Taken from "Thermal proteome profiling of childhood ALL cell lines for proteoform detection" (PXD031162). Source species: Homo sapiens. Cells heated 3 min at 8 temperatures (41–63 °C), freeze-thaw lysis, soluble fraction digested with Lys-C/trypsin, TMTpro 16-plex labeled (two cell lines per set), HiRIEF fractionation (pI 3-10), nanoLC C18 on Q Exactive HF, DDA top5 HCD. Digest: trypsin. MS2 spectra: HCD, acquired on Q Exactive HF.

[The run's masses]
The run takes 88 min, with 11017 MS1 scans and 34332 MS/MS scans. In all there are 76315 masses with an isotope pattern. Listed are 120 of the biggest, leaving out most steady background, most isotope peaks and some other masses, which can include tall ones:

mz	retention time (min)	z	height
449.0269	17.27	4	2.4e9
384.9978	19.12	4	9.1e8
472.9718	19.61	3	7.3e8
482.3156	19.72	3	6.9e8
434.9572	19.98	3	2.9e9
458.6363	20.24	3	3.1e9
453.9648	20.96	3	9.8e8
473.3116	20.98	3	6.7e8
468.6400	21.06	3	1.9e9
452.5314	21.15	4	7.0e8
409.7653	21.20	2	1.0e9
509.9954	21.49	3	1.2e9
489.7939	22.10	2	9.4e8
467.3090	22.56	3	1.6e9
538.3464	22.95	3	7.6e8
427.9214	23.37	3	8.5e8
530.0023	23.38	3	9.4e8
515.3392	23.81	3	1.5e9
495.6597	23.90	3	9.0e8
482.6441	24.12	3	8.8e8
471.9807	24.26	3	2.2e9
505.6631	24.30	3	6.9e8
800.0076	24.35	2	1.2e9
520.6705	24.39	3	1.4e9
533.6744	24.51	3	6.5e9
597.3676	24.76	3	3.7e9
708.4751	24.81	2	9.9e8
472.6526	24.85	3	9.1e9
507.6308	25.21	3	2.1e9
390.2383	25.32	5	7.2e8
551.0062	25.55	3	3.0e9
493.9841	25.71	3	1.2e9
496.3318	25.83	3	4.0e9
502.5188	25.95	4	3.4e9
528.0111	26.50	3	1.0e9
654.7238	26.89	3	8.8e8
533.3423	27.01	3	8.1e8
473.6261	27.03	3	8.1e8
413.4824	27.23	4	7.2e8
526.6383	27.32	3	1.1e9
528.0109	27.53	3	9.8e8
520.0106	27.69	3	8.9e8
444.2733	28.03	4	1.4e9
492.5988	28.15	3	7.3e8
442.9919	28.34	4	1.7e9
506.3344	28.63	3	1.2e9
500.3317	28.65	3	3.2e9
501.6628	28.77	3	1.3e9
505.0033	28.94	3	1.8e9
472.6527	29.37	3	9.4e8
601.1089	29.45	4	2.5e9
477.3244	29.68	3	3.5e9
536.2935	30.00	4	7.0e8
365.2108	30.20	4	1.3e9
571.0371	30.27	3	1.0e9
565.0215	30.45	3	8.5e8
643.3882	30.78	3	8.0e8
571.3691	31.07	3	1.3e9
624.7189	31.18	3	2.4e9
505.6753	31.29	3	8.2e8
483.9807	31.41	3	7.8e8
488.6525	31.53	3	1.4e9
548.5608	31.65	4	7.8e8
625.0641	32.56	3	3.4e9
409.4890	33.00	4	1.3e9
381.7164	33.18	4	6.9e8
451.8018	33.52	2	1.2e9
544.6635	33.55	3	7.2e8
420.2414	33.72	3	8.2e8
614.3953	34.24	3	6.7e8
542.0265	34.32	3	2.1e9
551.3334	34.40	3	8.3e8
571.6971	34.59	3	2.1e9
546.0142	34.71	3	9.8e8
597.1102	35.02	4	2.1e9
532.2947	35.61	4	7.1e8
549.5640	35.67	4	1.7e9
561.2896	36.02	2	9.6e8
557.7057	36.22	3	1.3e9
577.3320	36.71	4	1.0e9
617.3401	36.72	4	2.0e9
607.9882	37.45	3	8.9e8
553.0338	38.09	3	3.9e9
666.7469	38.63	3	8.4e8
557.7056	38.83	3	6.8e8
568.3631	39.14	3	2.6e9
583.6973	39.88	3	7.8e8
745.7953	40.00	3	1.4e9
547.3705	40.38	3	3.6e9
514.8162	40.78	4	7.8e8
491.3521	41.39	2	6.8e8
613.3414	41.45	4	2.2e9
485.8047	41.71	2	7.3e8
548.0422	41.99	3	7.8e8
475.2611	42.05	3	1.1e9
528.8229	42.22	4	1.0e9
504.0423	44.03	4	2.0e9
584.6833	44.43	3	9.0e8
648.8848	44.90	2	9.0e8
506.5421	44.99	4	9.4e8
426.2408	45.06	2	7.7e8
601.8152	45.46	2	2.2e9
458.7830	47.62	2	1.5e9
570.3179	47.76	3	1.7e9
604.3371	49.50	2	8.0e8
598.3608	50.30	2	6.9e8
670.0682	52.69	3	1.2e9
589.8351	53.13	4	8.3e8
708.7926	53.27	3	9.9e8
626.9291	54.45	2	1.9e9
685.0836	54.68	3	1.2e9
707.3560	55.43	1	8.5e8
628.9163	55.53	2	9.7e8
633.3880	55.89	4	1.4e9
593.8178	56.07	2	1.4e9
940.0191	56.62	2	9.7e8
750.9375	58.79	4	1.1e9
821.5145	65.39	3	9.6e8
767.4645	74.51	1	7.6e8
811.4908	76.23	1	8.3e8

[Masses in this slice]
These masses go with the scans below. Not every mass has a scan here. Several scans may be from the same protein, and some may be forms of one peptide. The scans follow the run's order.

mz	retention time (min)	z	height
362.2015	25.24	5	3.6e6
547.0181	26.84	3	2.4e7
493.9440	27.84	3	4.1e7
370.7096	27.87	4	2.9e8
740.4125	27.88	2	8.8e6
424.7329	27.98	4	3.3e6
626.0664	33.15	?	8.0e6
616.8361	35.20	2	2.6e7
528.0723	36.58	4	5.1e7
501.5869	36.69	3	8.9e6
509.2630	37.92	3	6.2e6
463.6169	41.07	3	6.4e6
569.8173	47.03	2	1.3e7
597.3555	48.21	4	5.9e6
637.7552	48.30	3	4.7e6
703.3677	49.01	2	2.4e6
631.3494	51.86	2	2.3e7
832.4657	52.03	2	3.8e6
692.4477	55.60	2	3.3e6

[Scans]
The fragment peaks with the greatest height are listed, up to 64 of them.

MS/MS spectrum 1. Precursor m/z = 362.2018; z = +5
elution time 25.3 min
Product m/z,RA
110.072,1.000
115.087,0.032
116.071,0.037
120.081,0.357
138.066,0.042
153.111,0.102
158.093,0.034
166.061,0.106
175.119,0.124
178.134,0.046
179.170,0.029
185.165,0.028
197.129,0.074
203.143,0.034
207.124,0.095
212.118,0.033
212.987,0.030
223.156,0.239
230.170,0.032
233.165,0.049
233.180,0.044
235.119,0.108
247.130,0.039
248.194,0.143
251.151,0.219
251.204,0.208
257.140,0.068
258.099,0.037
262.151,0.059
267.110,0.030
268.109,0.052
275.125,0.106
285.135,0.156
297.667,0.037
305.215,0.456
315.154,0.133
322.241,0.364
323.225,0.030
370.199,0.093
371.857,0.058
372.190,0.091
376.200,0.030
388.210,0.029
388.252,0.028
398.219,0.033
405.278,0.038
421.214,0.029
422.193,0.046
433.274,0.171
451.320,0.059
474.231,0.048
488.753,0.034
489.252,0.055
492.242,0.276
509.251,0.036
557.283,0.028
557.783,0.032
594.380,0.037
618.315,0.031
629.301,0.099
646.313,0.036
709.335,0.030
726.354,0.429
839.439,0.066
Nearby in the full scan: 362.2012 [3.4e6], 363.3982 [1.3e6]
Peak labels:
| m/z | ion |
|---|---|
| 175.12 | y_1 +R |
| 262.15 | y_2 +S |
| 492.24 | y_4 +ET |
| 629.30 | y_5 +H |
| 315.15 | y_5 2+ |
| 726.35 | y_6 +P |
| 839.44 | y_7 +L |
| 488.75 | y_8 2+ +H |
| 557.28 | y_9 2+ +H |
| 371.86 | y_9 3+ |
| 433.27 | b_1 +[TMTpro]-Q |
| 158.09 | y_1-NH3 |
| 474.23 | y_4-H2O |
| 709.34 | y_6-NH3 |
| 405.28 | a_1 |
| 207.12 | int. PH-CO |
| 223.16 | int. HL-CO |
| 235.12 | int. PH |
| 247.13 | int. HH-CO |
| 251.15 | int. HL |
| 257.14 | int. FH-CO |
| 267.11 | int. HE |
| 275.13 | int. HH |
| 285.14 | int. FH |
| 388.21 | int. HHL |
| 398.22 | int. LFH |
| 422.19 | int. FHH |
| 110.07 | imm. H |
| 120.08 | imm. F |
| 305.22 | cleaved tag |
| 372.19 | y_9 3+ M+1 |
| 489.25 | y_8 2+ M+1 |
| 557.78 | y_9 2+ M+1 |
Best match: [TMTpro]-QLFHHLPHETSR isolated at M+1 [99%]

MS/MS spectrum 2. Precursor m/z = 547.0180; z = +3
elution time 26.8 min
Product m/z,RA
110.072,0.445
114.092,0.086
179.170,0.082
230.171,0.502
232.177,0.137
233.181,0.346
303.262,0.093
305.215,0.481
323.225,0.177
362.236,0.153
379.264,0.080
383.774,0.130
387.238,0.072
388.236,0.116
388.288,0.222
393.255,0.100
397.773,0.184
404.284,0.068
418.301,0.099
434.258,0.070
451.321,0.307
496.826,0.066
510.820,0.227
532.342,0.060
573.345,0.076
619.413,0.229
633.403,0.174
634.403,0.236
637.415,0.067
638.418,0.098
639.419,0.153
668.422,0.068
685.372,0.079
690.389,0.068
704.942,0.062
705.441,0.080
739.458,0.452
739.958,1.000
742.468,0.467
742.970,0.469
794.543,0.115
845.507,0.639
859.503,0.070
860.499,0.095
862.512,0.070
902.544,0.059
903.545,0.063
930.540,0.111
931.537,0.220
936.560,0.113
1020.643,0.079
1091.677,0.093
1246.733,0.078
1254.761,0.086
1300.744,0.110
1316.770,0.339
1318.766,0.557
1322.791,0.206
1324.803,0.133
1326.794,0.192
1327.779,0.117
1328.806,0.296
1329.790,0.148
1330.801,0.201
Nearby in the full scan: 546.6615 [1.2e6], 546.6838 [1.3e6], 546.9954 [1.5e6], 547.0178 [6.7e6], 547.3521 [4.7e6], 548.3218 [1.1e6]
Peak labels:
| m/z | ion |
|---|---|
| 451.32 | y_1 +K[TMTpro] |
| 619.41 | y_3 +AP |
| 845.51 | y_5 +PE |
| 639.42 | y_6 2+ +K[TMTpro] |
| 362.24 | b_1 +[TMTpro]-G |
| 794.54 | b_2 +K[TMTpro] |
| 397.77 | b_2 2+ |
| 1020.64 | b_4 +PE |
| 510.82 | b_4 2+ |
| 1091.68 | b_5 +A |
| 305.22 | cleaved tag |
Best match: [TMTpro]-GK[TMTpro]PEAPK[TMTpro] [90%]

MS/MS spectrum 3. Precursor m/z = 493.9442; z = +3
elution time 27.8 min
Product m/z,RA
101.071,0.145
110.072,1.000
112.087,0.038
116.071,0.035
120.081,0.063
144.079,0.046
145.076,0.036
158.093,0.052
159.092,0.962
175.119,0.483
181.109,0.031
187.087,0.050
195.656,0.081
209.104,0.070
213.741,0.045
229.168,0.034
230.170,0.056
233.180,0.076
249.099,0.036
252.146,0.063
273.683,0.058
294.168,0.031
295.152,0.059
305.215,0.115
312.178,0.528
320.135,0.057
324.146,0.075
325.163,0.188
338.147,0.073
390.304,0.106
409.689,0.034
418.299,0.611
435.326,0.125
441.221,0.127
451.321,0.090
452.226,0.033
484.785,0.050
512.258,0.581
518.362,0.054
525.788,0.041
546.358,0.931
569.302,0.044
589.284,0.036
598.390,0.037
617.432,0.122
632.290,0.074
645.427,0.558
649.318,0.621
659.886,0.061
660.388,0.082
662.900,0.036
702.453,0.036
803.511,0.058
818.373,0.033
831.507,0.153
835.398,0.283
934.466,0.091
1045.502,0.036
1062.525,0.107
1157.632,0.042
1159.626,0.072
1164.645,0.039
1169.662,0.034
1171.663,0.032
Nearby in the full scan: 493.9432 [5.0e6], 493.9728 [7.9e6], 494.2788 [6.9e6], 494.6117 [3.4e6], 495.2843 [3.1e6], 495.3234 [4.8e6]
Peak labels:
| m/z | ion |
|---|---|
| 175.12 | y_1 +R |
| 312.18 | y_2 +H |
| 441.22 | y_3 +E |
| 512.26 | y_4 +A |
| 649.32 | y_5 +H |
| 325.16 | y_5 2+ |
| 835.40 | y_6 +W |
| 934.47 | y_7 +V |
| 1062.53 | y_8 +Q |
| 418.30 | b_1 +[TMTpro]-I |
| 546.36 | b_2 +Q |
| 645.43 | b_3 +V |
| 831.51 | b_4 +W |
| 484.79 | b_5 2+ +H |
| 158.09 | y_1-NH3 |
| 294.17 | y_2-H2O |
| 295.15 | y_2-NH3 |
| 632.29 | y_5-NH3 |
| 818.37 | y_6-NH3 |
| 409.69 | y_6-NH3 2+ |
| 1045.50 | y_8-NH3 |
| 390.30 | a_1 |
| 518.36 | a_2 |
| 617.43 | a_3 |
| 803.51 | a_4 |
| 181.11 | int. HA-CO |
| 209.10 | int. HA |
| 320.14 | int. HAE-H2O |
| 324.15 | int. WH |
| 338.15 | int. HAE |
| 101.07 | imm. Q |
| 110.07 | imm. H |
| 112.09 | imm. R-NH3 |
| 159.09 | imm. W |
| 305.22 | cleaved tag |
Best match: [TMTpro]-IQVWHAEHR [99%]

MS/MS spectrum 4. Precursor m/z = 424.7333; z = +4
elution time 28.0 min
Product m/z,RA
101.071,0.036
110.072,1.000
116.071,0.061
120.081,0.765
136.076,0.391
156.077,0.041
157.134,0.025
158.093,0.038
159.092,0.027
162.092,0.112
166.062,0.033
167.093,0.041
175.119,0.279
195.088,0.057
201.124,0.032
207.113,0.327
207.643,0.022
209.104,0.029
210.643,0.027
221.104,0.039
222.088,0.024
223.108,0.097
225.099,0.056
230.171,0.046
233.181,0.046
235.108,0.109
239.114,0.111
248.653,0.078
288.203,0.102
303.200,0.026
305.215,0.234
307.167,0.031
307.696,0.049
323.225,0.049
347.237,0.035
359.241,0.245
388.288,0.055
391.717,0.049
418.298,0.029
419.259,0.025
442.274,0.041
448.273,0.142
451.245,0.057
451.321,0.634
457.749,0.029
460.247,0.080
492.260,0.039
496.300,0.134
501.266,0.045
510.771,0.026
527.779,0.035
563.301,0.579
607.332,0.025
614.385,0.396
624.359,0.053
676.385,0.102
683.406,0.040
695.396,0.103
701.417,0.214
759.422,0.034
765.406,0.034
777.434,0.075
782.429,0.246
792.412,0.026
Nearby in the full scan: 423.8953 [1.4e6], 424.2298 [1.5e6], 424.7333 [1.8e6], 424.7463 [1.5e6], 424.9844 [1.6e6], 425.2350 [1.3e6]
Peak labels:
| m/z | ion |
|---|---|
| 175.12 | y_1 +R |
| 288.20 | y_2 +L |
| 359.24 | y_3 +A |
| 496.30 | y_4 +H |
| 248.65 | y_4 2+ |
| 624.36 | y_5 +Q |
| 695.40 | y_6 +A |
| 782.43 | y_7 +S |
| 391.72 | y_7 2+ |
| 460.25 | y_8 2+ +H |
| 307.17 | y_8 3+ |
| 510.77 | y_9 2+ +T |
| 448.27 | b_1 +[TMTpro]-E[Methyl] |
| 563.30 | b_2 +D |
| 676.39 | b_3 +I |
| 777.43 | b_4 +T |
| 457.75 | b_5 2+ +H |
| 501.27 | b_6 2+ +S |
| 158.09 | y_1-NH3 |
| 607.33 | y_5-NH3 |
| 765.41 | y_7-NH3 |
| 451.25 | y_8-H2O 2+ |
| 759.42 | b_4-H2O |
| 492.26 | b_6-H2O 2+ |
| 527.78 | b_7-H2O 2+ |
| 209.10 | int. HA |
| 221.10 | int. TH-H2O |
| 225.10 | int. HS |
| 239.11 | int. TH |
| 101.07 | imm. Q |
| 110.07 | imm. H |
| 305.22 | cleaved tag |
Best match: [TMTpro]-E[Methyl]DITHSAQHALR [90%]

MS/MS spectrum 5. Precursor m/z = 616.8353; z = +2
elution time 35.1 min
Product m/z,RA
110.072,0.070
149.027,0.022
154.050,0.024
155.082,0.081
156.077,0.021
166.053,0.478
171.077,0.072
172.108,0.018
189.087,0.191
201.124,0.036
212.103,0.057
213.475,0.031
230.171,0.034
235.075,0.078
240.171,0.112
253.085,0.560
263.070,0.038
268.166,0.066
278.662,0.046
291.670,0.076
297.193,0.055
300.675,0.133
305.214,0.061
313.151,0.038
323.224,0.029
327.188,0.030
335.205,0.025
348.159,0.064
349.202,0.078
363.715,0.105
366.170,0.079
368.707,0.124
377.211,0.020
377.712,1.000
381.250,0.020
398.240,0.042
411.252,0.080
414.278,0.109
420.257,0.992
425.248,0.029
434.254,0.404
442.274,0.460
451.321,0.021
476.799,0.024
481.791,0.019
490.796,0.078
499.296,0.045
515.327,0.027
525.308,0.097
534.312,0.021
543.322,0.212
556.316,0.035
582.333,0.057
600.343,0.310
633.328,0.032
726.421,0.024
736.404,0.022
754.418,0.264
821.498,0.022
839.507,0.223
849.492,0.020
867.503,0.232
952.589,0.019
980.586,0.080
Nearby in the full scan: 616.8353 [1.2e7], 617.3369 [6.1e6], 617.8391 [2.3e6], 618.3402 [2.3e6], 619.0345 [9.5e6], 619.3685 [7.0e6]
Peak labels:
| m/z | ion |
|---|---|
| 166.05 | y_1 +M[Oxidation] |
| 253.09 | y_2 +S |
| 366.17 | y_3 +L |
| 633.33 | y_6 +PGL |
| 442.27 | b_1 +[TMTpro]-H |
| 543.32 | b_2 +T |
| 600.34 | b_3 +G |
| 349.20 | b_4 2+ +P |
| 754.42 | b_5 +G |
| 377.71 | b_5 2+ |
| 867.50 | b_6 +L |
| 434.25 | b_6 2+ |
| 980.59 | b_7 +L |
| 490.80 | b_7 2+ |
| 534.31 | b_8 2+ +S |
| 189.09 | y_2-CH4SO |
| 235.08 | y_2-H2O |
| 348.16 | y_3-H2O |
| 525.31 | b_2-H2O |
| 582.33 | b_3-H2O |
| 736.40 | b_5-H2O |
| 368.71 | b_5-H2O 2+ |
| 849.49 | b_6-H2O |
| 425.25 | b_6-H2O 2+ |
| 481.79 | b_7-H2O 2+ |
| 414.28 | a_1 |
| 515.33 | a_2 |
| 726.42 | a_5 |
| 839.51 | a_6 |
| 952.59 | a_7 |
| 155.08 | int. GP |
| 201.12 | int. LS |
| 212.10 | int. GPG |
| 268.17 | int. PGL |
| 313.15 | int. TGPG |
| 381.25 | int. PGLL |
| 110.07 | imm. H |
| 305.21 | cleaved tag |
Best match: [TMTpro]-HTGPGLLSM[Oxidation] [50%]; else [TMTpro]-HTGPGILSM[Oxidation] [50%]
I/L variants: identical fragment masses.

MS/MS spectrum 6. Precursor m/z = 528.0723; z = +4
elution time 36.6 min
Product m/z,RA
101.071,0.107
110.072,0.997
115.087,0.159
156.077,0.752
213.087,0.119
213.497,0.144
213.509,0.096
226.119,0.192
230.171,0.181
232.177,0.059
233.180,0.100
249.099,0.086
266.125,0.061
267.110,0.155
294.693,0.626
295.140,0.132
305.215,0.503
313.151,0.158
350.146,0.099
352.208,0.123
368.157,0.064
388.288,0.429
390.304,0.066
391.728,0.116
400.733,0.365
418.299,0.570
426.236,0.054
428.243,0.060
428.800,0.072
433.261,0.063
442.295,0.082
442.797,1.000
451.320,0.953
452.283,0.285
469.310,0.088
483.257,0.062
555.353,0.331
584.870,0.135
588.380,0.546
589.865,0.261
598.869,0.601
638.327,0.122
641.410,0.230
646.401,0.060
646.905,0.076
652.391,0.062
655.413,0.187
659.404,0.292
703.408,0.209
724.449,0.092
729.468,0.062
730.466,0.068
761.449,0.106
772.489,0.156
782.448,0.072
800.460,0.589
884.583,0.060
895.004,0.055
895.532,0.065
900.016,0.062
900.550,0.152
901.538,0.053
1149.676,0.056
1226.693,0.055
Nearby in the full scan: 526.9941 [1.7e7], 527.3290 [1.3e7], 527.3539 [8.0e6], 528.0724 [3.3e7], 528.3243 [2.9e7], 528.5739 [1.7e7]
Peak labels:
| m/z | ion |
|---|---|
| 451.32 | y_1 +K[TMTpro] |
| 588.38 | y_2 +H |
| 294.69 | y_2 2+ |
| 703.41 | y_3 +D |
| 352.21 | y_3 2+ |
| 800.46 | y_4 +P |
| 400.73 | y_4 2+ |
| 452.28 | b_1 +[TMTpro]-F |
| 884.58 | b_2 +K[TMTpro] |
| 442.80 | b_2 2+ |
| 555.35 | b_4 2+ +PQ |
| 598.87 | b_5 2+ +S |
| 655.41 | b_6 2+ +L |
| 761.45 | b_8 2+ +PD |
| 782.45 | y_4-H2O |
| 391.73 | y_4-H2O 2+ |
| 895.53 | y_5-H2O |
| 589.87 | b_5-H2O 2+ |
| 646.40 | b_6-H2O 2+ |
| 213.09 | int. PD |
| 226.12 | int. PQ |
| 295.14 | int. PQS-H2O |
| 313.15 | int. PQS |
| 350.15 | int. PDH |
| 426.24 | int. PQSL |
| 101.07 | imm. Q |
| 110.07 | imm. H |
| 305.22 | cleaved tag |
| 646.91 | b_6-H2O 2+ M+1 |
Best match: [TMTpro]-FK[TMTpro]PQSLPDHK[TMTpro] [99%]

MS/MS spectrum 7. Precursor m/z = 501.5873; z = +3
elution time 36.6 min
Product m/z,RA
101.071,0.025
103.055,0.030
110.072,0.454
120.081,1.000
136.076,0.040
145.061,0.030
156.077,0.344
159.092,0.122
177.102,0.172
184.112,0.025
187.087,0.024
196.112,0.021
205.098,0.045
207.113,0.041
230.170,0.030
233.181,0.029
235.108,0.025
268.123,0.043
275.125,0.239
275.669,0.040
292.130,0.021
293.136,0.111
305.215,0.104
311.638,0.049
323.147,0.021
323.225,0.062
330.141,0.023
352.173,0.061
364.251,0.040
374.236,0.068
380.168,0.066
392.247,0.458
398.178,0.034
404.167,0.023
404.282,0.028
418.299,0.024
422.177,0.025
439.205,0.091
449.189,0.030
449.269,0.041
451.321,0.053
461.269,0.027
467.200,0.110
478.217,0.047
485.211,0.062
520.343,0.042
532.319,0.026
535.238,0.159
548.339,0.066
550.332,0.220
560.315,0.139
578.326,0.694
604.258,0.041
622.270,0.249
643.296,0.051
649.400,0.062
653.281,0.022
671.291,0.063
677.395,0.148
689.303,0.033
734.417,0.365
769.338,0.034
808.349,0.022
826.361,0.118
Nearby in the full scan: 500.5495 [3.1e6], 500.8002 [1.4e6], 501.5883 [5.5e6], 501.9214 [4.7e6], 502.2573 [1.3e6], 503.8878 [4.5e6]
Peak labels:
| m/z | ion |
|---|---|
| 156.08 | y_1 +H |
| 293.14 | y_2 +H |
| 478.22 | y_4 +GQ |
| 535.24 | y_5 +G |
| 268.12 | y_5 2+ |
| 622.27 | y_6 +S |
| 311.64 | y_6 2+ |
| 769.34 | y_7 +F |
| 826.36 | y_8 +G |
| 392.25 | b_1 +[TMTpro]-S |
| 578.33 | b_2 +W |
| 677.40 | b_3 +V |
| 734.42 | b_4 +G |
| 275.13 | y_2-H2O |
| 404.17 | y_3-NH3 |
| 604.26 | y_6-H2O |
| 808.35 | y_8-H2O |
| 560.32 | b_2-H2O |
| 364.25 | a_1 |
| 550.33 | a_2 |
| 649.40 | a_3 |
| 145.06 | int. SG |
| 177.10 | int. GF-CO |
| 205.10 | int. GF |
| 207.11 | int. FS-CO |
| 235.11 | int. FS |
| 292.13 | int. GFS |
| 323.15 | int. GQH |
| 330.14 | int. SGGQ |
| 380.17 | int. GGQH |
| 101.07 | imm. Q |
| 110.07 | imm. H |
| 120.08 | imm. F |
| 159.09 | imm. W |
| 305.22 | cleaved tag |
Best match: [TMTpro]-SWVGFSGGQHH [99%]

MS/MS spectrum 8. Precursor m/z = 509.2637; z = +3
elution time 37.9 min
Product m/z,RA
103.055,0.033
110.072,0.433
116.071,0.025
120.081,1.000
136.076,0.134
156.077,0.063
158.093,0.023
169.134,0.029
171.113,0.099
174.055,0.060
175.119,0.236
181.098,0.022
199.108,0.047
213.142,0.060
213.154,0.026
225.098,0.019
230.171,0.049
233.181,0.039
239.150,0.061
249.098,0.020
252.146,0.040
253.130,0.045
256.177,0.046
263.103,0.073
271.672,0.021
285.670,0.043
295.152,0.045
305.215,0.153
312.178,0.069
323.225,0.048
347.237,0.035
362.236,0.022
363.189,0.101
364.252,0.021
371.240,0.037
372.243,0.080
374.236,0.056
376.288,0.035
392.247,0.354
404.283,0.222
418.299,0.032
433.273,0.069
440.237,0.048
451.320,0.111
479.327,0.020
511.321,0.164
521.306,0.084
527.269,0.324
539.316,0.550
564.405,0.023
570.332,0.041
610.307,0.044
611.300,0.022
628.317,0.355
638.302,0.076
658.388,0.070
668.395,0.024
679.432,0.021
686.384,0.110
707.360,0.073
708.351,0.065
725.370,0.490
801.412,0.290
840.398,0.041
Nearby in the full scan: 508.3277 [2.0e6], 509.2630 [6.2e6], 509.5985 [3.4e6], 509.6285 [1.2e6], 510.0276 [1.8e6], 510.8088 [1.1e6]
Peak labels:
| m/z | ion |
|---|---|
| 175.12 | y_1 +R |
| 312.18 | y_2 +H |
| 440.24 | y_3 +Q |
| 527.27 | y_4 +S |
| 628.32 | y_5 +T |
| 725.37 | y_6 +P |
| 363.19 | y_6 2+ |
| 840.40 | y_7 +D |
| 392.25 | b_1 +[TMTpro]-S |
| 539.32 | b_2 +F |
| 686.38 | b_3 +F |
| 801.41 | b_4 +D |
| 158.09 | y_1-NH3 |
| 295.15 | y_2-NH3 |
| 610.31 | y_5-H2O |
| 707.36 | y_6-H2O |
| 521.31 | b_2-H2O |
| 364.25 | a_1 |
| 511.32 | a_2 |
| 658.39 | a_3 |
| 171.11 | int. PT-CO |
| 181.10 | int. PT-H2O |
| 199.11 | int. PT |
| 263.10 | int. FD |
| 110.07 | imm. H |
| 120.08 | imm. F |
| 305.22 | cleaved tag |
Best match: [TMTpro]-SFFDPTSQHR [99%]

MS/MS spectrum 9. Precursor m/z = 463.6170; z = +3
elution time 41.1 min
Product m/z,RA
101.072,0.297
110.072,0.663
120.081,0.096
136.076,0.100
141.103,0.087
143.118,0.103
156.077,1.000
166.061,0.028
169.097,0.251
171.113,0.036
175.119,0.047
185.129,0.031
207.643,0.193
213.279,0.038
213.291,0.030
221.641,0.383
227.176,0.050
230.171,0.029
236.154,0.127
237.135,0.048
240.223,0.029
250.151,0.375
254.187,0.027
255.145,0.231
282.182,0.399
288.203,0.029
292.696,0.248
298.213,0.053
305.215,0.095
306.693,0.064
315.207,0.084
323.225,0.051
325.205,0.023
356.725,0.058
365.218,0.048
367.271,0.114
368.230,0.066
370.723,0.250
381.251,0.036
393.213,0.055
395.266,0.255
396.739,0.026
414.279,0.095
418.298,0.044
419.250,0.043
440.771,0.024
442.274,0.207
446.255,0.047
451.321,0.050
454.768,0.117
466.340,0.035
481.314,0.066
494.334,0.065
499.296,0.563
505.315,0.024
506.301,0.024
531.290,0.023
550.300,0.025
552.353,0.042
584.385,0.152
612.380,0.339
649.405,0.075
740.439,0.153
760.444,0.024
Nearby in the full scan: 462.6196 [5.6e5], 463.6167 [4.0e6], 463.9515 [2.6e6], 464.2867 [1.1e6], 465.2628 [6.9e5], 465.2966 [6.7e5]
Peak labels:
| m/z | ion |
|---|---|
| 156.08 | y_1 +H |
| 255.15 | y_2 +V |
| 368.23 | y_3 +L |
| 481.31 | y_4 +L |
| 552.35 | y_5 +A |
| 649.41 | y_6 +P |
| 325.21 | y_6 2+ |
| 442.27 | b_1 +[TMTpro]-H |
| 221.64 | b_1 2+ |
| 499.30 | b_2 +G |
| 250.15 | b_2 2+ |
| 612.38 | b_3 +L |
| 306.69 | b_3 2+ |
| 740.44 | b_4 +Q |
| 370.72 | b_4 2+ |
| 419.25 | b_5 2+ +P |
| 454.77 | b_6 2+ +A |
| 237.14 | y_2-H2O |
| 760.44 | y_7-NH3 |
| 446.26 | b_6-NH3 2+ |
| 414.28 | a_1 |
| 584.39 | a_3 |
| 141.10 | int. PA-CO |
| 143.12 | int. GL-CO |
| 169.10 | int. PA |
| 171.11 | int. GL |
| 185.13 | int. AL |
| 227.18 | int. LL |
| 282.18 | int. PAL |
| 298.21 | int. ALL |
| 395.27 | int. PALL |
| 494.33 | int. PALLV |
| 101.07 | imm. Q |
| 110.07 | imm. H |
| 305.22 | cleaved tag |
Best match: [TMTpro]-HGLQPALLVH [99%]

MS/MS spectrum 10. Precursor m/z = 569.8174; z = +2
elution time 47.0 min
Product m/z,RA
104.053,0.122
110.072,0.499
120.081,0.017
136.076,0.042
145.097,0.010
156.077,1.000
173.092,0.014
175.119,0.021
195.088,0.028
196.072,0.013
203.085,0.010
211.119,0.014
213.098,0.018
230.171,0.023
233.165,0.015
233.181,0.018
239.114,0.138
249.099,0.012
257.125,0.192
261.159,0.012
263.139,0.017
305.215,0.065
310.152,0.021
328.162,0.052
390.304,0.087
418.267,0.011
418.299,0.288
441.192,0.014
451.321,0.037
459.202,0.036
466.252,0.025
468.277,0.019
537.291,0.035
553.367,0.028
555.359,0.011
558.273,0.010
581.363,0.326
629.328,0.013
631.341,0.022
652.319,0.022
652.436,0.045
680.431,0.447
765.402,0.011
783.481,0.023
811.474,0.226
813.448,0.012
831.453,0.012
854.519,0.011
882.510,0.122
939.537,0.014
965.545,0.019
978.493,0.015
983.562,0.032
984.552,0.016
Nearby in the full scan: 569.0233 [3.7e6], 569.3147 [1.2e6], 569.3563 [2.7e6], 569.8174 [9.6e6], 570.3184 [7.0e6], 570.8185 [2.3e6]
Peak labels:
| m/z | ion |
|---|---|
| 156.08 | y_1 +H |
| 257.13 | y_2 +T |
| 328.16 | y_3 +A |
| 459.20 | y_4 +M |
| 558.27 | y_5 +V |
| 418.30 | b_1 +[TMTpro]-I |
| 581.36 | b_2 +Y |
| 680.43 | b_3 +V |
| 811.47 | b_4 +M |
| 882.51 | b_5 +A |
| 983.56 | b_6 +T |
| 239.11 | y_2-H2O |
| 310.15 | y_3-H2O |
| 441.19 | y_4-H2O |
| 965.55 | b_6-H2O |
| 390.30 | a_1 |
| 553.37 | a_2 |
| 652.44 | a_3 |
| 783.48 | a_4 |
| 854.52 | a_5 |
| 145.10 | int. AT-CO |
| 173.09 | int. AT |
| 203.09 | int. MA |
| 263.14 | int. YV |
| 104.05 | imm. M |
| 110.07 | imm. H |
| 136.08 | imm. Y |
| 305.22 | cleaved tag |
Best match: [TMTpro]-IYVMATH [99%]

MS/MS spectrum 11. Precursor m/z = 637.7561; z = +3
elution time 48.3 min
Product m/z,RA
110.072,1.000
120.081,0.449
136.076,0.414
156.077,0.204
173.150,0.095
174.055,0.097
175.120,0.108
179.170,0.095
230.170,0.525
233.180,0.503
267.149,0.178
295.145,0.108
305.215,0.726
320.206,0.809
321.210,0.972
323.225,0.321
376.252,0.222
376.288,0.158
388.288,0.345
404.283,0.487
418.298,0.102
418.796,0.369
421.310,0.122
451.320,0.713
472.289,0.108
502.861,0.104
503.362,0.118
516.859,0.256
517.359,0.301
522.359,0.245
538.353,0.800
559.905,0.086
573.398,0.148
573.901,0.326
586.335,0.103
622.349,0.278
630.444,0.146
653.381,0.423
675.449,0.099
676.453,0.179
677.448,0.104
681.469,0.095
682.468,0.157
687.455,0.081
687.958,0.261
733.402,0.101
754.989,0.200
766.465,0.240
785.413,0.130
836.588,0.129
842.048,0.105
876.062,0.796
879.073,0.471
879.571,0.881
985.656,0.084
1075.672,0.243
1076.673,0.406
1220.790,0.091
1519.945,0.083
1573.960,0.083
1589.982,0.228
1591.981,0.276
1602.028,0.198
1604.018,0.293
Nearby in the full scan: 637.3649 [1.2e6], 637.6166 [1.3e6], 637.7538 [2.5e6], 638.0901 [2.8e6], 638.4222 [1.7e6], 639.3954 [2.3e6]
Peak labels:
| m/z | ion |
|---|---|
| 451.32 | y_1 +K[TMTpro] |
| 538.35 | y_2 +S |
| 653.38 | y_3 +N[Deamidated] |
| 766.47 | y_4 +L |
| 1075.67 | y_7 +PVL |
| 404.28 | b_1 +[TMTpro]-V |
| 836.59 | b_2 +K[TMTpro] |
| 418.80 | b_2 2+ |
| 516.86 | b_4 2+ +PV |
| 573.40 | b_5 2+ +L |
| 687.46 | b_7 2+ +LN[Deamidated] |
| 376.29 | a_1 |
| 305.22 | cleaved tag |
| 517.36 | b_4 2+ M+1 |
Best match: [TMTpro]-VK[TMTpro]PVLLN[Deamidated]SK[TMTpro] [99%]

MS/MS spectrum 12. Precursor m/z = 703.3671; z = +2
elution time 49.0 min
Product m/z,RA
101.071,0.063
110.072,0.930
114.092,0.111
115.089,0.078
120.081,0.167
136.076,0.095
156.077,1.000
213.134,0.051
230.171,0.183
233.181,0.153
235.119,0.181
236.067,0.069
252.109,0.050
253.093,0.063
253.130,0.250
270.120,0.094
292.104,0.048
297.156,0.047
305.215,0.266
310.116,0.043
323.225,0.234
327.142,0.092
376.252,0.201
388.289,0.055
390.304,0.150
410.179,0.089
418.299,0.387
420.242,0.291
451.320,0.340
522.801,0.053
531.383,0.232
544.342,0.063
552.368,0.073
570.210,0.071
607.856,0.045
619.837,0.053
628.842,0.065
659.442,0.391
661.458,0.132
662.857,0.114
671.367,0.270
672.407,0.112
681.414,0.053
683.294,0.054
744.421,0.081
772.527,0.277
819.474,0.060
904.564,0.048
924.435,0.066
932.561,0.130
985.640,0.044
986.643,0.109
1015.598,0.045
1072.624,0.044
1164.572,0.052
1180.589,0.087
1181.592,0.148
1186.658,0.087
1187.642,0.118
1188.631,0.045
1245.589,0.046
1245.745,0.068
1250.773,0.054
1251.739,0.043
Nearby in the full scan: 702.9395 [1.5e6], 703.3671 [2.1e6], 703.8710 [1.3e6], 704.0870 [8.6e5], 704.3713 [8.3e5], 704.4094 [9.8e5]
Peak labels:
| m/z | ion |
|---|---|
| 156.08 | y_1 +H |
| 270.12 | y_2 +N |
| 327.14 | y_3 +G |
| 418.30 | b_1 +[TMTpro]-I |
| 531.38 | b_2 +L |
| 659.44 | b_3 +Q |
| 772.53 | b_4 +L |
| 932.56 | b_5 +C[Carbamidomethyl] |
| 252.11 | y_2-H2O |
| 253.09 | y_2-NH3 |
| 310.12 | y_3-NH3 |
| 410.18 | y_4-CH4SO |
| 570.21 | y_5-CH4SO |
| 683.29 | y_6-CH4SO |
| 924.44 | y_8-CH4SO |
| 1015.60 | b_6-CH4SO |
| 1186.66 | b_8-CH4SO |
| 390.30 | a_1 |
| 904.56 | a_5 |
| 671.37 | precursor-CH4SO 2+ |
| 101.07 | imm. Q |
| 110.07 | imm. H |
| 305.22 | cleaved tag |
Best match: [TMTpro]-ILQLC[Carbamidomethyl]M[Oxidation]GNH [99%]

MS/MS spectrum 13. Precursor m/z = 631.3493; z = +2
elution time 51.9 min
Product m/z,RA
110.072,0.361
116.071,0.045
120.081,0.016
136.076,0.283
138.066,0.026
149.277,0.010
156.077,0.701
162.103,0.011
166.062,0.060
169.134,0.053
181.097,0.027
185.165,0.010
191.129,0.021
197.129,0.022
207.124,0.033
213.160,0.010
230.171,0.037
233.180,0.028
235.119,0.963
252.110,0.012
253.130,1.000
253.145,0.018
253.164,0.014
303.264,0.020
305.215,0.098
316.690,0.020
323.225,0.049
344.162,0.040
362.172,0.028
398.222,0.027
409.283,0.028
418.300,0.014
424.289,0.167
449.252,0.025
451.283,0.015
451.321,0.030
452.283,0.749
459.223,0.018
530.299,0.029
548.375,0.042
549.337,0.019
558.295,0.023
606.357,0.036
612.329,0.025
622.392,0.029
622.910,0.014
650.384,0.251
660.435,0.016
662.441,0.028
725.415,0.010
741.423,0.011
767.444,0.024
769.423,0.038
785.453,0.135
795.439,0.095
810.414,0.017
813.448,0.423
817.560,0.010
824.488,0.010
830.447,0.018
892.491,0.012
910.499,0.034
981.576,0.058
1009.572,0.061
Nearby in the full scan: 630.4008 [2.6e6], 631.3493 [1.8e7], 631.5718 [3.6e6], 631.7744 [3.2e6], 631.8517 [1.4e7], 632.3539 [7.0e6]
Peak labels:
| m/z | ion |
|---|---|
| 156.08 | y_1 +H |
| 253.13 | y_2 +P |
| 449.25 | y_4 +PV |
| 810.41 | y_7 +PTY |
| 452.28 | b_1 +[TMTpro]-F |
| 549.34 | b_2 +P |
| 650.38 | b_3 +T |
| 813.45 | b_4 +Y |
| 910.50 | b_5 +P |
| 1009.57 | b_6 +V |
| 138.07 | y_1-H2O |
| 235.12 | y_2-H2O |
| 795.44 | b_4-H2O |
| 892.49 | b_5-H2O |
| 424.29 | a_1 |
| 622.39 | a_3 |
| 785.45 | a_4 |
| 981.58 | a_6 |
| 169.13 | int. PV-CO |
| 197.13 | int. PV |
| 344.16 | int. PTY-H2O |
| 362.17 | int. PTY |
| 459.22 | int. PTYP |
| 558.30 | int. PTYPV |
| 110.07 | imm. H |
| 120.08 | imm. F |
| 136.08 | imm. Y |
| 305.22 | cleaved tag |
Best match: [TMTpro]-FPTYPVPH [99%]

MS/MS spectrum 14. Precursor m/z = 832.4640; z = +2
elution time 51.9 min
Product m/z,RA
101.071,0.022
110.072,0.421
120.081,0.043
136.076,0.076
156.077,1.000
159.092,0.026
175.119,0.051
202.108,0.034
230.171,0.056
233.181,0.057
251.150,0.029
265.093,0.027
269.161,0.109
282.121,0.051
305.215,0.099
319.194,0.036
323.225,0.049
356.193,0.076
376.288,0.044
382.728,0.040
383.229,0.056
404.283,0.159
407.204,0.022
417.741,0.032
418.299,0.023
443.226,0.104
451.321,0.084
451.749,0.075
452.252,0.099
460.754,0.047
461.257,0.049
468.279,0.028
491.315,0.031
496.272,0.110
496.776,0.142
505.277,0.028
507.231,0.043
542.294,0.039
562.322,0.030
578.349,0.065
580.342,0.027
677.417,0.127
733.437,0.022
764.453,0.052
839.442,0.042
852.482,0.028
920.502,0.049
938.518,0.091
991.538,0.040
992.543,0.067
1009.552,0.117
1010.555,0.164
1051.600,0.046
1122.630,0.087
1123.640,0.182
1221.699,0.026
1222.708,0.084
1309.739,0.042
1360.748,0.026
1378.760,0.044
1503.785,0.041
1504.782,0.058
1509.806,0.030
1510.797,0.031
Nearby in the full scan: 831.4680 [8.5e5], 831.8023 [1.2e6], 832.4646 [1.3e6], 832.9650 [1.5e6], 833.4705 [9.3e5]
Peak labels:
| m/z | ion |
|---|---|
| 156.08 | y_1 +H |
| 269.16 | y_2 +L |
| 356.19 | y_3 +S |
| 443.23 | y_4 +S |
| 542.29 | y_5 +V |
| 404.28 | b_1 +[TMTpro]-V |
| 491.32 | b_2 +S |
| 578.35 | b_3 +S |
| 677.42 | b_4 +V |
| 764.45 | b_5 +S |
| 938.52 | b_7 +SS |
| 1009.55 | b_8 +A |
| 1122.63 | b_9 +L |
| 1221.70 | b_10 +V |
| 251.15 | y_2-H2O |
| 920.50 | b_7-H2O |
| 991.54 | b_8-H2O |
| 376.29 | a_1 |
| 110.07 | imm. H |
| 305.22 | cleaved tag |
Best match: [TMTpro]-VSSVSSSALVSSLH [99%]

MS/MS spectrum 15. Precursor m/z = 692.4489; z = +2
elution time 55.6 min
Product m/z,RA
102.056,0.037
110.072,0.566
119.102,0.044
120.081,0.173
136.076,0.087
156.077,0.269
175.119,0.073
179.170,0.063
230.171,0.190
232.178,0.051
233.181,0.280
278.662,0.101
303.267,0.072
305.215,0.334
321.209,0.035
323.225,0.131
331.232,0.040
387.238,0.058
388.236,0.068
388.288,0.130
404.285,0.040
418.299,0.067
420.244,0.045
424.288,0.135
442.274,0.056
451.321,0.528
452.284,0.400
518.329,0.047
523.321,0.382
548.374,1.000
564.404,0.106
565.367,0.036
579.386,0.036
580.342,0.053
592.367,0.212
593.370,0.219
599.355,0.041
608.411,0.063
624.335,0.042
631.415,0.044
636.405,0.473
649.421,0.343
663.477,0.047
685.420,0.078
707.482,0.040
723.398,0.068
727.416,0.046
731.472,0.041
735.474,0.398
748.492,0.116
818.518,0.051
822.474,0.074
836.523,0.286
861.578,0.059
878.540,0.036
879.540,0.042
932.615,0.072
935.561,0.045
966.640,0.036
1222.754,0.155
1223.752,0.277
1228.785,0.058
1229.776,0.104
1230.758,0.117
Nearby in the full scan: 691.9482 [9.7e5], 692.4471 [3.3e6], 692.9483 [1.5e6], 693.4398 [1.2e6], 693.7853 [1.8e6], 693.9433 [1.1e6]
Peak labels:
| m/z | ion |
|---|---|
| 451.32 | y_1 +K[TMTpro] |
| 548.37 | y_2 +P |
| 649.42 | y_3 +T |
| 748.49 | y_4 +V |
| 861.58 | y_5 +L |
| 932.62 | y_6 +A |
| 452.28 | b_1 +[TMTpro]-F |
| 523.32 | b_2 +A |
| 636.41 | b_3 +L |
| 735.47 | b_4 +V |
| 836.52 | b_5 +T |
| 631.42 | y_3-H2O |
| 818.52 | b_5-H2O |
| 424.29 | a_1 |
| 608.41 | a_3 |
| 707.48 | a_4 |
| 120.08 | imm. F |
| 305.22 | cleaved tag |
Best match: [TMTpro]-FALVTPK[TMTpro] [99%]

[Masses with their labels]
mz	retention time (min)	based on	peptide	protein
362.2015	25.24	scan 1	[TMTpro]-QLFHHLPHETSR isolated at M+1	RANBP2
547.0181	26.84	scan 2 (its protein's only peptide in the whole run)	[TMTpro]-GK[TMTpro]PEAPK[TMTpro]	TMCC1 (rests on one peptide)
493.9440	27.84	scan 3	[TMTpro]-IQVWHAEHR	EZR
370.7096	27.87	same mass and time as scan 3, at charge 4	[TMTpro]-IQVWHAEHR	EZR
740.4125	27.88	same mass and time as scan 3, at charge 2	[TMTpro]-IQVWHAEHR	EZR
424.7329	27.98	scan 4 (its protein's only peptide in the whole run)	[TMTpro]-E[Methyl]DITHSAQHALR	STRBP (rests on one peptide)
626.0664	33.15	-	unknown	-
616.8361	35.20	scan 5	[TMTpro]-HTGPGLLSM[Oxidation] (I or L uncertain)	RANBP2 (or a close relative)
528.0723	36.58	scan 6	[TMTpro]-FK[TMTpro]PQSLPDHK[TMTpro]	FUCA1
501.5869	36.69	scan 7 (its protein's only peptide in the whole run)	[TMTpro]-SWVGFSGGQHH	RCC1 (rests on one peptide)
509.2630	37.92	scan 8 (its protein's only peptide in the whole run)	[TMTpro]-SFFDPTSQHR	ZC3HC1 (rests on one peptide)
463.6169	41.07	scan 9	[TMTpro]-HGLQPALLVH	RANBP2 (or a close relative)
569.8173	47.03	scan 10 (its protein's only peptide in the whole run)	[TMTpro]-IYVMATH	PRPSAP1 (rests on one peptide)
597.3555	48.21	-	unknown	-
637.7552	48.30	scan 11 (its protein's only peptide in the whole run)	[TMTpro]-VK[TMTpro]PVLLN[Deamidated]SK[TMTpro]	EPS15 (rests on one peptide)
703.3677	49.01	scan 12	[TMTpro]-ILQLC[Carbamidomethyl]M[Oxidation]GNH	EZR
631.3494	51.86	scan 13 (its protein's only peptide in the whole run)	[TMTpro]-FPTYPVPH	STRBP (rests on one peptide)
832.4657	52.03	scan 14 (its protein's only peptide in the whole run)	[TMTpro]-VSSVSSSALVSSLH	COPG2 (rests on one peptide)
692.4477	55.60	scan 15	[TMTpro]-FALVTPK[TMTpro]	RANBP2

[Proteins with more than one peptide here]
- Scans 1, 5, 9 and 15: 4 peptides of E3 SUMO-protein ligase RanBP2 (RANBP2, P49792). These scans cover residues 459-470, 568-577, 1408-1414 and 3152-3160 of its 3224 residues. 2 of the peptides could also come from a close relative.
- Scans 3 and 12: 2 peptides of Ezrin (EZR, P15311). These scans cover residues 172-180 and 280-288 of its 586 residues.
- Scans 4 and 13: 2 peptides of Spermatid perinuclear RNA-binding protein (STRBP, Q96SI9). These scans cover residues 304-315 and 661-668 of its 672 residues.